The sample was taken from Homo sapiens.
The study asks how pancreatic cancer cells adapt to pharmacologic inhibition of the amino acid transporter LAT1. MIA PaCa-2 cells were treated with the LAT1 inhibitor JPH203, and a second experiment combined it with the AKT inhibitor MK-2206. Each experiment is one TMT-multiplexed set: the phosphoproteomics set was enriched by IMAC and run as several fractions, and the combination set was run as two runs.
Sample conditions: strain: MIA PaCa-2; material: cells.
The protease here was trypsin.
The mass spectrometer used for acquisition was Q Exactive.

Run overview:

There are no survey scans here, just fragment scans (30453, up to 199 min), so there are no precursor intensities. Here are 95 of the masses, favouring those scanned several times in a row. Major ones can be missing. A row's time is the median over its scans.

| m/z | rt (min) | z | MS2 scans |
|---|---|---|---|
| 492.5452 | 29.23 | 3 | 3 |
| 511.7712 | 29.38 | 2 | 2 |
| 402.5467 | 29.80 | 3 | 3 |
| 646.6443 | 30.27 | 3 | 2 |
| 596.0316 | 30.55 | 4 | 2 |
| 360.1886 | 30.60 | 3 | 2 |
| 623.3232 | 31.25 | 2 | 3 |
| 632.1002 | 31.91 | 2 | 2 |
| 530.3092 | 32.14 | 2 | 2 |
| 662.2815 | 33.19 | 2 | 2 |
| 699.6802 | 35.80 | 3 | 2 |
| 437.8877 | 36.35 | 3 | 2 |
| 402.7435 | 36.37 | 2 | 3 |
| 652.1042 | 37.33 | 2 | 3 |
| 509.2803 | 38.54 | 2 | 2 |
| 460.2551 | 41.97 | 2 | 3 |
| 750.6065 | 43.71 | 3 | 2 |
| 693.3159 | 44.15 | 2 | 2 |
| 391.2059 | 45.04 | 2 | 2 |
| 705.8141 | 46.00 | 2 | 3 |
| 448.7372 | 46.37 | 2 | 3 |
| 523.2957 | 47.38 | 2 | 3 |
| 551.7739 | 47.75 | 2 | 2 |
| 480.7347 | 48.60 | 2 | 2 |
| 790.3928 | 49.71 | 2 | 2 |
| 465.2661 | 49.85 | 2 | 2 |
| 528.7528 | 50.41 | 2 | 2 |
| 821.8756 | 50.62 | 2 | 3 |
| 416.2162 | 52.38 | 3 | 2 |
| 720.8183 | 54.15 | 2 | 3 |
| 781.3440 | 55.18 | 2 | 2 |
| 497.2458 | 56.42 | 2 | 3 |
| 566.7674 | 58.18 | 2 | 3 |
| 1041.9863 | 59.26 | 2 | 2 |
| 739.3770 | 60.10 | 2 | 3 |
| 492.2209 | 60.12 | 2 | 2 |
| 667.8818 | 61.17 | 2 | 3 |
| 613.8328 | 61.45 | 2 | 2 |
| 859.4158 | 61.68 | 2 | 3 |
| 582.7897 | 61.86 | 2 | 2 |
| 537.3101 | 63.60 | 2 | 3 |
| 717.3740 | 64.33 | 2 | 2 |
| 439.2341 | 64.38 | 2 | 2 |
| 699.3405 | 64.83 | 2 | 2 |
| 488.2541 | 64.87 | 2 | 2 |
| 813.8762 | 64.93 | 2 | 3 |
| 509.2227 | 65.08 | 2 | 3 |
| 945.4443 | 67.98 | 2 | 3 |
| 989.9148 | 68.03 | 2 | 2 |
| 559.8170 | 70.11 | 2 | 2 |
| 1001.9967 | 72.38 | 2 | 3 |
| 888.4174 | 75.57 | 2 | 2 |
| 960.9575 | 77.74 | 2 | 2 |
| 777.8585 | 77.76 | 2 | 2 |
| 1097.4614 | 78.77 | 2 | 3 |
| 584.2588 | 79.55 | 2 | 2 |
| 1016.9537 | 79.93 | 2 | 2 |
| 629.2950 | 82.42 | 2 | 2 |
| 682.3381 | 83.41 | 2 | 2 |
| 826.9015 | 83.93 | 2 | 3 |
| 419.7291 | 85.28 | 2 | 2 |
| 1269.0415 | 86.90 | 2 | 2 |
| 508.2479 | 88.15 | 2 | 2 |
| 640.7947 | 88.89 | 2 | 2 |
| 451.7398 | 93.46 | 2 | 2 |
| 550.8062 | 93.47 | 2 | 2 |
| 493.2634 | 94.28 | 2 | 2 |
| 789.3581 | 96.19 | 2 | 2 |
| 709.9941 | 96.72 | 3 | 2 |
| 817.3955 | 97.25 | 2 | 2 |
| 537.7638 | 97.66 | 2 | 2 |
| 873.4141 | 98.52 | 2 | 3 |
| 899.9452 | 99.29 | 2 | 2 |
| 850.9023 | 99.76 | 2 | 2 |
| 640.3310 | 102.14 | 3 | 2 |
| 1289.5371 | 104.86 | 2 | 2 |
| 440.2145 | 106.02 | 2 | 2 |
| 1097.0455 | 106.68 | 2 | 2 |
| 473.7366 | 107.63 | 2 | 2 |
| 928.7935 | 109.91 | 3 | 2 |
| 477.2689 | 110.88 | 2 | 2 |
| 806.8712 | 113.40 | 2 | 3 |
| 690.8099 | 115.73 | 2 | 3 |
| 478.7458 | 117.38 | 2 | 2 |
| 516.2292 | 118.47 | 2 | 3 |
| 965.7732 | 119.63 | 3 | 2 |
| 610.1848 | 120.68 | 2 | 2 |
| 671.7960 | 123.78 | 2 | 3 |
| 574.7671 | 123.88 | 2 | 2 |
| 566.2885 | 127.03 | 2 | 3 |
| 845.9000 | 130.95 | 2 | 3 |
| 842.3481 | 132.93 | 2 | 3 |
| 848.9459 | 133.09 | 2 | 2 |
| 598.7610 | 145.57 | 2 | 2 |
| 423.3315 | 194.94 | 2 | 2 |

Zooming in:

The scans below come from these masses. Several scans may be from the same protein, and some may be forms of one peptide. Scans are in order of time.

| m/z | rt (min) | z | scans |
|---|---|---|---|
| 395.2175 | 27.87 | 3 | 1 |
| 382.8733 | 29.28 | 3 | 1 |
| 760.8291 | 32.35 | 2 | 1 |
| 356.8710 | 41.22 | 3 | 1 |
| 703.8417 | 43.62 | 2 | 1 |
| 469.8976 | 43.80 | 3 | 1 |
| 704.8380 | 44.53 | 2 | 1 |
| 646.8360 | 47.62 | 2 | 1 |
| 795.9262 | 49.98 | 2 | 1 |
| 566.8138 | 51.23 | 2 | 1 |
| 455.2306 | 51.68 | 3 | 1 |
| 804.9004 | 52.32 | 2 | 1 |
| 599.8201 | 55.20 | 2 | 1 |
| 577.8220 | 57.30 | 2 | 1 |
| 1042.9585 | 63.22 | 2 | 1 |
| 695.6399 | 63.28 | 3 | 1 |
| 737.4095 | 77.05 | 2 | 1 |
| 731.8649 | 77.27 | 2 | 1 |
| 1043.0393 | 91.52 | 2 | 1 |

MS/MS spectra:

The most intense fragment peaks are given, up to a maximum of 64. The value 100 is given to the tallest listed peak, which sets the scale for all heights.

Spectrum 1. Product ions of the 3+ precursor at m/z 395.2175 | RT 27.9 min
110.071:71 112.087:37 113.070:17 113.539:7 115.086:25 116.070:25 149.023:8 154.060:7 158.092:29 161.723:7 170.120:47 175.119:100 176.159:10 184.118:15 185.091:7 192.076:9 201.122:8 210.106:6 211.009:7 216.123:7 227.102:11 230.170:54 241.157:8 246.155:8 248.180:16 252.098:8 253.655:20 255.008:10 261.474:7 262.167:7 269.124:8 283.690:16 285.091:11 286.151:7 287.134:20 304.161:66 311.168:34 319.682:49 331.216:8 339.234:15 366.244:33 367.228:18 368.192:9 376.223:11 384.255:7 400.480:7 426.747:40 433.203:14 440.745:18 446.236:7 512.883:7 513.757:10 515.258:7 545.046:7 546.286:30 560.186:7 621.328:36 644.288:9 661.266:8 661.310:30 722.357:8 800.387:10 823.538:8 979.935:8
Peak labels:
175.119: y1
110.071: H immonium
304.161: y2
230.170: intact tag
319.682: b3^2
112.087: R-17 immonium
621.328: b3-17
311.168: b3-17^2
546.286: y4
661.310: y5
158.092: y1-17
253.655: b2-17^2
287.134: y2-17
367.228: b1
440.745: b5^2
339.234: a1
184.118: b1^2
433.203: y3
376.223: b4^2
800.387: y6-17
644.288: y5-17
286.151: y2-18
262.167: b2^2
Putative peptide: [TMT6plex]-HRDLEER
Certainty: 0.99
Other candidates: none found

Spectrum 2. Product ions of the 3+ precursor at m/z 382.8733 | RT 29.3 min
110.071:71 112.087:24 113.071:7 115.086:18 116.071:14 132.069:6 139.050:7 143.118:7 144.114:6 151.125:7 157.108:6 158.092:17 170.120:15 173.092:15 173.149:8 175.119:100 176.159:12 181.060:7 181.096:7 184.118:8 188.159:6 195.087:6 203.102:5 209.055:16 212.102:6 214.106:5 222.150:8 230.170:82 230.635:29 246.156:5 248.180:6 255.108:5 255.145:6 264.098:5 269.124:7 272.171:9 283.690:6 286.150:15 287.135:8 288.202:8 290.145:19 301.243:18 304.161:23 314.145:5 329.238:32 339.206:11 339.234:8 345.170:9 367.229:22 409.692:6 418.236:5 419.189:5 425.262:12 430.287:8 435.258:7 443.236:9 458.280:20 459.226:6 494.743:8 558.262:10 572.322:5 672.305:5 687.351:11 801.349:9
Peak labels:
175.119: y1
230.170: intact tag
329.238: b1
230.635: y3^2
112.087: R-17 immonium
304.161: y2
458.280: b2
301.243: a1
158.092: y1-17
286.150: y2-18
687.351: b4
558.262: y4-17
345.170: y5^2
801.349: y6-17
443.236: y3-17
287.135: y2-17
430.287: a2
157.108: y1-18
409.692: y6^2
672.305: y5-17
572.322: b3
Putative peptide: [TMT6plex]-VENDRER
Certainty: 0.95
Other candidates: none found

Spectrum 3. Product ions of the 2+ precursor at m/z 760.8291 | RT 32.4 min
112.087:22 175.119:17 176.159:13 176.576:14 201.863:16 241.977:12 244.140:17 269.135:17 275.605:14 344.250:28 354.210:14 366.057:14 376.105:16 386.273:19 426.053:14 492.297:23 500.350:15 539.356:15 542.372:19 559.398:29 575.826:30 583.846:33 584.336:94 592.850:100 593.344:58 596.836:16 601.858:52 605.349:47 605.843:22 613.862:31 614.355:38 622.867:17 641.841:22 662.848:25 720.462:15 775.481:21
Peak labels: no ion series assigned
Putative peptide: no peptide assigned

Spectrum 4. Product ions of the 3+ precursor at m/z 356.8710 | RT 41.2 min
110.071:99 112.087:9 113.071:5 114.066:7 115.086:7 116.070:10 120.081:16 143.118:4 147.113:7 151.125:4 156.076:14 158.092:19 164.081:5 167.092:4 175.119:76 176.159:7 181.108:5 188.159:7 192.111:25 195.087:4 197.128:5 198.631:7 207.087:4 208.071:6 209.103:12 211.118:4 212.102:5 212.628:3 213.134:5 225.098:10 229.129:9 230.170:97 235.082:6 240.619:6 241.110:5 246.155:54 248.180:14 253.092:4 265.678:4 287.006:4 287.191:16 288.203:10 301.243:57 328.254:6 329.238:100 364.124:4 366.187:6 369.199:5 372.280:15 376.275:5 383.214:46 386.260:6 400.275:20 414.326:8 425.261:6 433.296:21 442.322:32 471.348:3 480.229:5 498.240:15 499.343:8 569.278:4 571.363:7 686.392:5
Peak labels:
329.238: b1
110.071: H immonium
230.170: intact tag
175.119: y1
301.243: a1
383.214: y3
442.322: b2
192.111: y3^2
158.092: y1-17
498.240: y4
209.103: int AH
112.087: R-17 immonium
414.326: a2
571.363: b3
240.619: y4-18^2
366.187: y3-17
181.108: int AH-28
480.229: y4-18
241.110: y4-17^2
686.392: b4
Putative peptide: [TMT6plex]-VLEDAHR
Certainty: 0.65
Other candidates: [TMT6plex]-VLEDHAR 0.30

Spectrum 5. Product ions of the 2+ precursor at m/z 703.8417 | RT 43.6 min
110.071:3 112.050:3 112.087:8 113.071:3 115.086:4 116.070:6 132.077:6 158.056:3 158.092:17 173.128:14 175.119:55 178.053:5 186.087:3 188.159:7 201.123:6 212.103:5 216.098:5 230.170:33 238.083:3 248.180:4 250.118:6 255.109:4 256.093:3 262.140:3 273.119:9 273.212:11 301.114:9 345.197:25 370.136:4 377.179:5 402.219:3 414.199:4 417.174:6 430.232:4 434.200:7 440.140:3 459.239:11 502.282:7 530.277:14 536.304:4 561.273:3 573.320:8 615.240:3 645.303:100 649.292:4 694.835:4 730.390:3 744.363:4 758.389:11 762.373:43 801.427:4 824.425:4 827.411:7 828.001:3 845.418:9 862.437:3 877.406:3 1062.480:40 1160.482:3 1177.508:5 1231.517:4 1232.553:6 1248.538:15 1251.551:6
Peak labels:
645.303: b5
175.119: y1
762.373: y7
1062.480: y11
230.170: intact tag
345.197: b1
158.092: y1-17
173.128: int IS-28
530.277: b4
459.239: b3
758.389: b6
273.119: y2-17
845.418: b7
301.114: int GGAD
112.087: R-17 immonium
827.411: b7-18
434.200: y4
502.282: a4
201.123: int IS
417.174: y4-17
1232.553: b11
216.098: int SQ
377.179: y3
694.835: parent-18^2
649.292: y6
744.363: y7-18
877.406: y8
730.390: a6
402.219: b2
186.087: int QG
Putative peptide: [TMT6plex]-DGGADISQGSDR
Certainty: 0.99
Other candidates: none found

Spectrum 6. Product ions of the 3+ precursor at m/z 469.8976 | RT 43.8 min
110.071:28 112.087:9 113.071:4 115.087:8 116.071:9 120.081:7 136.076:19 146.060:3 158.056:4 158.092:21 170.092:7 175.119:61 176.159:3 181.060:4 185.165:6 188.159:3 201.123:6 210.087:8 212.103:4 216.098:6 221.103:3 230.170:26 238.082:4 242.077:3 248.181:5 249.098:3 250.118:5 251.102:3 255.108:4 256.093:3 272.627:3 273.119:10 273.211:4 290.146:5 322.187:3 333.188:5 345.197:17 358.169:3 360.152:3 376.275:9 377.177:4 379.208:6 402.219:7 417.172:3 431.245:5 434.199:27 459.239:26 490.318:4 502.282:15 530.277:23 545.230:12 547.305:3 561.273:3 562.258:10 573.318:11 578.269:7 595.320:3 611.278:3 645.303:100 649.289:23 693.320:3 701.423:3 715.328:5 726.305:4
Peak labels:
645.303: b5
175.119: y1
434.199: y4
230.170: intact tag
459.239: b3
649.289: y6
530.277: b4
158.092: y1-17
345.197: b1
502.282: a4
545.230: y5-17
562.258: y5
273.119: y2-17
112.087: R-17 immonium
402.219: b2
201.123: int IS
216.098: int SQ
431.245: a3
290.146: y2
377.177: y3
417.172: y4-17
360.152: y3-17
272.627: y5-18^2
Putative peptide: [TMT6plex]-DGGADISQGSDR picked at isotope +1
Certainty: 0.99
Other candidates: none found

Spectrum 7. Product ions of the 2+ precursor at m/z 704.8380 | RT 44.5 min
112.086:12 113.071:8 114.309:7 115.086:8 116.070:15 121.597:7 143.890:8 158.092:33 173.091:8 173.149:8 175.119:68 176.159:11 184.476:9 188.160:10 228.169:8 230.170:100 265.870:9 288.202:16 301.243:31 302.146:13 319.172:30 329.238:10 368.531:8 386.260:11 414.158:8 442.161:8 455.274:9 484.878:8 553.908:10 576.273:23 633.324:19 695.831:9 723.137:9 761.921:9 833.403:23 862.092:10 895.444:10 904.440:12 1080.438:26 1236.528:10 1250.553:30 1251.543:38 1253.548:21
Peak labels:
230.170: intact tag
175.119: y1
158.092: y1-17
301.243: a1
319.172: y3
1080.438: y11
833.403: b6
576.273: y6
633.324: b4
302.146: y3-17
904.440: b7
112.086: R-17 immonium
386.260: b2
329.238: b1
695.831: parent-18^2
Putative peptide: [TMT6plex]-VGSC[Carbamidomethyl]AEAGEGSR
Certainty: 0.99
Other candidates: none found

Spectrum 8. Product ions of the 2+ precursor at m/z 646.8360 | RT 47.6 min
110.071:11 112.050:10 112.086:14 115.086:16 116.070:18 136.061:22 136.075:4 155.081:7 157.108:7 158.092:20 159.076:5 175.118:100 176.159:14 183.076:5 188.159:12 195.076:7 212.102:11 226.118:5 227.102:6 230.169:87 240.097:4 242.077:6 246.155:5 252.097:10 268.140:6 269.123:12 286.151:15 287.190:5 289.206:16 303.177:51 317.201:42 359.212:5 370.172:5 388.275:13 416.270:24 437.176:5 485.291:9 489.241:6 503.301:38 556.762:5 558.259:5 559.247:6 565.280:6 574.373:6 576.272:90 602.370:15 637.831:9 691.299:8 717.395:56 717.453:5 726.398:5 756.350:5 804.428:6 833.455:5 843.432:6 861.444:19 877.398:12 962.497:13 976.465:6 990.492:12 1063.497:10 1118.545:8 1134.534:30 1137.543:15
Peak labels:
175.118: y1
576.272: y5
230.169: intact tag
717.395: b5
303.177: y2
317.201: b1
503.301: b3
416.270: b2
158.092: y1-17
861.444: b7
289.206: a1
286.151: y2-17
602.370: b4
112.086: R-17 immonium
388.275: a2
962.497: a8
990.492: b8
877.398: y8
485.291: b3-18
637.831: parent-18^2
1118.545: b9
691.299: y6
157.108: y1-18
804.428: b6
489.241: y4
559.247: y5-17
843.432: b7-18
574.373: a4
976.465: y9
558.259: y5-18
833.455: a7
Putative peptide: [TMT6plex]-SVSVDSGEQR
Certainty: 0.99
Other candidates: none found

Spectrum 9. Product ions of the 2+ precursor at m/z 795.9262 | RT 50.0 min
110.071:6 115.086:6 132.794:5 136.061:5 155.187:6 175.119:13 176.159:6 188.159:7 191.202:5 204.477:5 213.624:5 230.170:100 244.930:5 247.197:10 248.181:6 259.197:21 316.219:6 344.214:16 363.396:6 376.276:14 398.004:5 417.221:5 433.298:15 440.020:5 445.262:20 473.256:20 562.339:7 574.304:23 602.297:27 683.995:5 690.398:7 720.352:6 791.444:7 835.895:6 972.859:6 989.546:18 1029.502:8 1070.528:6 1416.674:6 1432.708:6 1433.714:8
Peak labels:
230.170: intact tag
602.297: b3
574.304: a3
445.262: a2
473.256: b2
989.546: y7
344.214: b1
433.298: y2
376.276: y1
1029.502: b7
791.444: y5
562.339: y3
690.398: y4
316.219: a1
Putative peptide: [TMT6plex]-NEEPTTQEGK[TMT6plex]
Certainty: 0.99
Other candidates: none found

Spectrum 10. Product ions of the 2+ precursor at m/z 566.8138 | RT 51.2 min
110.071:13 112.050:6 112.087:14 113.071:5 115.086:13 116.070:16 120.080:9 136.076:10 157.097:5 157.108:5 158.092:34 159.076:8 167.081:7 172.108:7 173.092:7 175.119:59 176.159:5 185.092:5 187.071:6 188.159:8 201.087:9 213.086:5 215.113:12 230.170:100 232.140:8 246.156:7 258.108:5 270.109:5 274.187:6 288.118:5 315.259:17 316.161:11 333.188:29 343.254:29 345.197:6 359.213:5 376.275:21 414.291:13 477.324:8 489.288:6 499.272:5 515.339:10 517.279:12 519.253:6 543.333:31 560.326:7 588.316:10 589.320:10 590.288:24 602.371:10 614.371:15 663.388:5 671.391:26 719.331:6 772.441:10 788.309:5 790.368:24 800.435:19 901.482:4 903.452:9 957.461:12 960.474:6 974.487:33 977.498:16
Peak labels:
230.170: intact tag
175.119: y1
158.092: y1-17
543.333: b3
343.254: b1
333.188: y3
671.391: b5
790.368: y8
590.288: y6
800.435: b6
315.259: a1
614.371: b4
112.087: R-17 immonium
414.291: b2
215.113: y2-17
316.161: y3-17
772.441: a6
515.339: a3
201.087: int AE
232.140: y2
159.076: int TG
173.092: int AE-28
187.071: int GE
719.331: y7
519.253: y5
258.108: int EAG
288.118: int GET
270.109: int GET-18
157.108: y1-18
901.482: b7
Putative peptide: [TMT6plex]-LAEAGETGR
Certainty: 0.99
Other candidates: none found

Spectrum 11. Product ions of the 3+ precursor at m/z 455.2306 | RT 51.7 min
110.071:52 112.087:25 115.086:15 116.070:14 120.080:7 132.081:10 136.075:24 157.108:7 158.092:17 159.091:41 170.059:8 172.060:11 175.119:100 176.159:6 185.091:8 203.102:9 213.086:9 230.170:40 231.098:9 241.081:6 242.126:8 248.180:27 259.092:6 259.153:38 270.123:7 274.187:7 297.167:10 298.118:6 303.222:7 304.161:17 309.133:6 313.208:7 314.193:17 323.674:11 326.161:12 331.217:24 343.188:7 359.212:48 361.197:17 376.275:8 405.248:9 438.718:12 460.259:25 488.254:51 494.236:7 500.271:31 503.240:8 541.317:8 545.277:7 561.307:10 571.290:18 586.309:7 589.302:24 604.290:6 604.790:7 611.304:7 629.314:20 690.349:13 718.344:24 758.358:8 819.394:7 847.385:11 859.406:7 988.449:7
Peak labels:
175.119: y1
488.254: b2
359.212: b1
159.091: W immonium
230.170: intact tag
259.153: y3^2
500.271: y3-17
112.087: R-17 immonium
460.259: a2
331.217: y2
589.302: b3
718.344: b4
629.314: y4-17
571.290: b3-18
158.092: y1-17
314.193: y2-17
690.349: a4
438.718: y6^2
323.674: y4^2
847.385: b5
561.307: a3
213.086: int ET-18
231.098: int ET
203.102: int ET-28
503.240: y7^2
758.358: y5-17
313.208: y2-18
859.406: y6-17
819.394: a5
988.449: y7-17
494.236: y7-18^2
343.188: int WR
157.108: y1-18
259.092: int EE
241.081: int EE-18
Putative peptide: [TMT6plex]-EETEEWRR
Certainty: 0.99
Other candidates: none found

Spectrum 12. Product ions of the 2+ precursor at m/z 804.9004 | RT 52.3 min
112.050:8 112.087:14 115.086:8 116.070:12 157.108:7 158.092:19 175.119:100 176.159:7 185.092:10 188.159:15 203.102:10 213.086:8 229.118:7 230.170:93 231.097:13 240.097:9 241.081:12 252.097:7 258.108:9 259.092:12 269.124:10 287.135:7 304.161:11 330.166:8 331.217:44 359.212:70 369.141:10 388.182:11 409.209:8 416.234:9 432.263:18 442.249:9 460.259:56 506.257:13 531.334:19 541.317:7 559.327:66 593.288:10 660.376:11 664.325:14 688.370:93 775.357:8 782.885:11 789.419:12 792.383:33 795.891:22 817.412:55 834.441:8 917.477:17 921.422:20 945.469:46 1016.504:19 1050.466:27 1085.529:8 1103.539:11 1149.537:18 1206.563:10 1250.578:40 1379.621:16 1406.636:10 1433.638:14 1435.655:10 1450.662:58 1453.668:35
Peak labels:
175.119: y1
688.370: b4
230.170: intact tag
359.212: b1
559.327: b3
460.259: b2
817.412: b5
945.469: b6
331.217: a1
1250.578: y11
792.383: y7
1050.466: y9
795.891: parent-18^2
921.422: y8
1016.504: b7
531.334: a3
158.092: y1-17
432.263: a2
1149.537: y10
917.477: a6
664.325: y6
112.087: R-17 immonium
506.257: y4
231.097: int TE
241.081: int EE-18
789.419: a5
259.092: int EE
388.182: y3-17
660.376: a4
1103.539: b8
304.161: y2
203.102: int TT
185.092: int TT-18
593.288: y5
442.249: b2-18
258.108: int EQ
240.097: int EQ-18
213.086: int TE-18
330.166: int TVE
1085.529: b8-18
775.357: y7-17
287.135: y2-17
157.108: y1-18
541.317: b3-18
229.118: int VE
Putative peptide: [TMT6plex]-ETVEEQASTTER
Certainty: 0.99
Other candidates: none found

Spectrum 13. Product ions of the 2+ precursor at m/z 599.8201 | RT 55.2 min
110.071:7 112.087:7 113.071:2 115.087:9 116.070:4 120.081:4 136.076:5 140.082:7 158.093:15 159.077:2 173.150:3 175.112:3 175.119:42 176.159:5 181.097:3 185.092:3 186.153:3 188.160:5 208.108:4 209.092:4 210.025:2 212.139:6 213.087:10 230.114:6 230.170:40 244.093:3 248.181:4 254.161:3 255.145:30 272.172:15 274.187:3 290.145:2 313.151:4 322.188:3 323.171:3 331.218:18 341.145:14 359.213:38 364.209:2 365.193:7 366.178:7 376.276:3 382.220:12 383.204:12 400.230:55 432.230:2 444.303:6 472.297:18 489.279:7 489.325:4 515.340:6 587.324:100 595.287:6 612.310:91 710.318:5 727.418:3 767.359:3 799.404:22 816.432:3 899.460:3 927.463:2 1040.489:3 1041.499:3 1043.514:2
Peak labels:
587.324: b3
612.310: y5
400.230: y3
175.119: y1
230.170: intact tag
359.213: b1
255.145: y2-17
799.404: b5
331.218: a1
472.297: b2
272.172: y2
158.093: y1-17
341.145: int PDQ
382.220: y3-18
383.204: y3-17
213.087: int DP
112.087: R-17 immonium
444.303: a2
595.287: y5-17
710.318: y6-17
244.093: int DQ
254.161: y2-18
185.092: int DP-28
927.463: b6
Putative peptide: [TMT6plex]-ELDPDQPR
Certainty: 0.90
Other candidates: none found

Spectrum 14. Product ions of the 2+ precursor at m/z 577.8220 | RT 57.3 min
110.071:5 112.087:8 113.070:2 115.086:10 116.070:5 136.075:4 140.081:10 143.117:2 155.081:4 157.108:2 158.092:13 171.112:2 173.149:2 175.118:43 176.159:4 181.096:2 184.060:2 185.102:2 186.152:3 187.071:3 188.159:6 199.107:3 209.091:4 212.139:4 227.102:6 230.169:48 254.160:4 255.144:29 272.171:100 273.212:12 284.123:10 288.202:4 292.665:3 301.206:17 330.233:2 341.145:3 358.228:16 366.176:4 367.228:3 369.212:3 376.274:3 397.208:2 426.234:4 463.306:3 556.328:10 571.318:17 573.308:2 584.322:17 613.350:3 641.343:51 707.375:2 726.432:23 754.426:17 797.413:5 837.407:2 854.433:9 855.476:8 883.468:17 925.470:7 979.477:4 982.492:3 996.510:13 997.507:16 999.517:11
Peak labels:
272.171: y2
641.343: b5
230.169: intact tag
175.118: y1
255.144: y2-17
726.432: a6
584.322: b4
301.206: b1
571.318: y5
883.468: b7
754.426: b6
358.228: b2
158.092: y1-17
273.212: a1
284.123: int GPE
556.328: a4
854.433: y8
112.087: R-17 immonium
855.476: a7
227.102: int PE
797.413: y7
254.160: y2-18
155.081: int GP
209.091: int PE-18
613.350: a5
199.107: int PE-28
341.145: int GPEG
187.071: int EG
330.233: a2
143.117: int GI-28
171.112: int GI
157.108: y1-18
837.407: y8-17
397.208: int PEGI
Putative peptide: [TMT6plex]-AGPEGIEPR
Certainty: 0.99
Other candidates: none found

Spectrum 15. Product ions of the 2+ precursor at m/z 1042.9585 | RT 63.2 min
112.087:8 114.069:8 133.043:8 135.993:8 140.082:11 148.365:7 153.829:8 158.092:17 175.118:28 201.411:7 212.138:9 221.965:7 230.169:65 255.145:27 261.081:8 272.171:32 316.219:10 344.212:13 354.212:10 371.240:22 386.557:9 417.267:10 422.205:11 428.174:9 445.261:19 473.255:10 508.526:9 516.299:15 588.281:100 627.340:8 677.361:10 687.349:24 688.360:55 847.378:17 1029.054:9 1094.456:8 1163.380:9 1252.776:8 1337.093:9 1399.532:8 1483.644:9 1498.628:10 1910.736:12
Peak labels:
588.281: b3
230.169: intact tag
688.360: y6
272.171: y2
175.118: y1
255.145: y2-17
687.349: b4
371.240: y3
445.261: a2
158.092: y1-17
847.378: b5
344.212: b1
473.255: b2
354.212: y3-17
316.219: a1
112.087: R-17 immonium
133.043: C(cam) immonium
Putative peptide: [TMT6plex]-NEDVC[Carbamidomethyl]SC[Carbamidomethyl]STDTSEVPR
Certainty: 0.99
Other candidates: none found

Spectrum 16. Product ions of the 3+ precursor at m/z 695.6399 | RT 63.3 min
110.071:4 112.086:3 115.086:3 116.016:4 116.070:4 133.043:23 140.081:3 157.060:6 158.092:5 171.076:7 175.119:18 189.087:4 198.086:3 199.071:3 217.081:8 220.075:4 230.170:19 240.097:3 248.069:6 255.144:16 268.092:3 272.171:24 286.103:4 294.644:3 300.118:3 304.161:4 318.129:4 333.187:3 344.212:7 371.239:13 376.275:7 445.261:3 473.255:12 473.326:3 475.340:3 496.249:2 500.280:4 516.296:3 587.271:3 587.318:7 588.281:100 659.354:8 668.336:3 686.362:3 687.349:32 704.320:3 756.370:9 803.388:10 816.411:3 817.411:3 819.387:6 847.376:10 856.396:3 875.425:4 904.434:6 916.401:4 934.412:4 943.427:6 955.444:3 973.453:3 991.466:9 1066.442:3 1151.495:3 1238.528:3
Same neutral mass as scan 15, at another charge and at about the same time. Shared peaks include scan 15's b1, b2, b3, b4, b5, y1, y2 and y3.
Peak labels:
588.281: b3
687.349: b4
272.171: y2
133.043: C(cam) immonium
230.170: intact tag
175.119: y1
255.144: y2-17
371.239: y3
473.255: b2
803.388: y7
847.376: b5
991.466: y9
659.354: a4
217.081: int TD
171.076: int ST-18
344.212: b1
587.318: y5
819.387: a5
904.434: y8
248.069: int C[Carbamidomethyl]S
158.092: y1-17
934.412: b6
500.280: y4
189.087: int ST
916.401: b6-18
220.075: int C[Carbamidomethyl]S-28
318.129: int TDT
300.118: int TDT-18
445.261: a2
1238.528: y11
199.071: int TD-18
973.453: y9-18
1151.495: y10
112.086: R-17 immonium
Putative peptide: [TMT6plex]-NEDVC[Carbamidomethyl]SC[Carbamidomethyl]STDTSEVPR
Certainty: 0.99
Other candidates: none found

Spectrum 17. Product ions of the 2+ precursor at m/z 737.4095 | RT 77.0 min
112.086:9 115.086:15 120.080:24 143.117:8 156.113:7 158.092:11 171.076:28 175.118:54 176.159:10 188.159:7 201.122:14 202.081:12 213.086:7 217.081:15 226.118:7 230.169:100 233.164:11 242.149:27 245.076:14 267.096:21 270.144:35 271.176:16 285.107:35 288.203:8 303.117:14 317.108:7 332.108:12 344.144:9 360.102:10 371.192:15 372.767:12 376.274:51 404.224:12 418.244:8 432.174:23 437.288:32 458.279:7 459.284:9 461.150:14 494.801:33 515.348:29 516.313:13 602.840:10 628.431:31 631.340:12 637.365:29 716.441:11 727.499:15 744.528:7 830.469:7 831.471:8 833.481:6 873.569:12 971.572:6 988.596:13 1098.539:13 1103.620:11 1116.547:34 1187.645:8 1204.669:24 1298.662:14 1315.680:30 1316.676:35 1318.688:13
Peak labels:
230.169: intact tag
376.274: y1
270.144: b3
494.801: y6^2
437.288: y5^2
628.431: y3-17
515.348: y2-17
171.076: b2
242.149: a3
1204.669: y8
371.192: b4
727.499: y4-17
461.150: int TDDE
988.596: y6
1098.539: b10
873.569: y5
332.108: int TDD
1103.620: y7
602.840: y8^2
360.102: int DDE
112.086: R-17 immonium
344.144: int DEV
1187.645: y8-17
744.528: y4
971.572: y6-17
Putative peptide: [Acetyl]-GAVTDDEVIRK[TMT6plex]
Certainty: 0.99
Other candidates: none found

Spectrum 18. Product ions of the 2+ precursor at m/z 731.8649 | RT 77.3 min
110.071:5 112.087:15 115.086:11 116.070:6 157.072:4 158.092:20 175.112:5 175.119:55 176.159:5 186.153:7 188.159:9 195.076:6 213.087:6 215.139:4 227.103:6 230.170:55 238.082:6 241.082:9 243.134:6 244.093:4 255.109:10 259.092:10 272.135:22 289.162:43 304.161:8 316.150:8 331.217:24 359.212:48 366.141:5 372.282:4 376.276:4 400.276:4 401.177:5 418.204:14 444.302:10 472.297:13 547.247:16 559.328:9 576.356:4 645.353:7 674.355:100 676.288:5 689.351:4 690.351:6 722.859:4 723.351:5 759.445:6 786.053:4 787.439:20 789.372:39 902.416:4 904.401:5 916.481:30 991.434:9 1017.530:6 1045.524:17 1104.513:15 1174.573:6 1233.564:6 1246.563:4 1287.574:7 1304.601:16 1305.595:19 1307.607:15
Peak labels:
674.355: b4
175.119: y1
230.170: intact tag
359.212: b1
289.162: y2
789.372: y6
916.481: b6
331.217: a1
272.135: y2-17
787.439: b5
158.092: y1-17
1045.524: b7
547.247: y4
1104.513: y9
112.087: R-17 immonium
418.204: y3
472.297: b2
259.092: int EE
444.302: a2
241.082: int EE-18
559.328: b3
991.434: y8
316.150: int LSD
1017.530: a7
243.134: int LE
759.445: a5
1174.573: b8
723.351: parent-17^2
904.401: y7
401.177: y3-17
676.288: y5
215.139: int LE-28
722.859: parent-18^2
244.093: int EN
Putative peptide: [TMT6plex]-ELSDLEEENR
Certainty: 0.99
Other candidates: none found

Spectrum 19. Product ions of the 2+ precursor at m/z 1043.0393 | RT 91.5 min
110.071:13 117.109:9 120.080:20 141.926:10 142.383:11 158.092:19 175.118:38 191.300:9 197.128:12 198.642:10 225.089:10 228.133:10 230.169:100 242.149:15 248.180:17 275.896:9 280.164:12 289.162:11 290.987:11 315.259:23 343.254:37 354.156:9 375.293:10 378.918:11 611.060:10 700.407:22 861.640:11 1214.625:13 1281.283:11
Peak labels: no ion series assigned
Putative peptide: no reliable match

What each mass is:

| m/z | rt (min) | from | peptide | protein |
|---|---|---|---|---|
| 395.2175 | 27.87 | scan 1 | [TMT6plex]-HRDLEER | SCAF4 |
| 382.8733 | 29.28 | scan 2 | [TMT6plex]-VENDRER | SCAF4 |
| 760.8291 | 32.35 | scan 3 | unknown | - |
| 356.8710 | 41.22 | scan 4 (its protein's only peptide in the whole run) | [TMT6plex]-VLEDAHR (uncertain) | C1orf50, if the peptide is right (rests on one peptide) |
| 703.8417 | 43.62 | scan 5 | [TMT6plex]-DGGADISQGSDR | URB2 |
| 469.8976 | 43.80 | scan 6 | [TMT6plex]-DGGADISQGSDR picked at isotope +1 | URB2 |
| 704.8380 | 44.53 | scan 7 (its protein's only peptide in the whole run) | [TMT6plex]-VGSC[Carbamidomethyl]AEAGEGSR | FAM193B (rests on one peptide) |
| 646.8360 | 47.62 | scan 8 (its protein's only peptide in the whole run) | [TMT6plex]-SVSVDSGEQR | BCL9L (rests on one peptide) |
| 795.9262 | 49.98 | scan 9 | [TMT6plex]-NEEPTTQEGK[TMT6plex] | SPECC1 |
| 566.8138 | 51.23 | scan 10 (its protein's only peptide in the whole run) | [TMT6plex]-LAEAGETGR | JMJD1C (rests on one peptide) |
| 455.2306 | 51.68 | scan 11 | [TMT6plex]-EETEEWRR | SPECC1 |
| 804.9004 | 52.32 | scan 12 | [TMT6plex]-ETVEEQASTTER | CUL4B |
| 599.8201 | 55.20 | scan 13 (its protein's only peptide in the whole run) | [TMT6plex]-ELDPDQPR | INTS6 (rests on one peptide) |
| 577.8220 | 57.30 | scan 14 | [TMT6plex]-AGPEGIEPR | URB2 |
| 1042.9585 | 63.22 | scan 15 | [TMT6plex]-NEDVC[Carbamidomethyl]SC[Carbamidomethyl]STDTSEVPR | NUP153 |
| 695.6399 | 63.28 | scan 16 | [TMT6plex]-NEDVC[Carbamidomethyl]SC[Carbamidomethyl]STDTSEVPR | NUP153 |
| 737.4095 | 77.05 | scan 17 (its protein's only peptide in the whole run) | [Acetyl]-GAVTDDEVIRK[TMT6plex] | THOC7 (rests on one peptide) |
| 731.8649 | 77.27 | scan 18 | [TMT6plex]-ELSDLEEENR | SPECC1 |
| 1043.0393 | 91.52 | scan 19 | unknown | - |

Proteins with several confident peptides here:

- Scans 1 and 2: 2 peptides of SR-related and CTD-associated factor 4 (SCAF4, O95104). These scans cover residues 1009-1015 and 1043-1049 of its 1147 residues.
- Scans 5, 6 and 14: 2 peptides of Unhealthy ribosome biogenesis protein 2 homolog (URB2, Q14146). These scans cover residues 859-867 and 1134-1145 of its 1524 residues.
- Scans 9, 11 and 18: 3 peptides of Cytospin-B (SPECC1, Q5M775). These scans cover residues 239-248, 453-462 and 716-723 of its 1068 residues.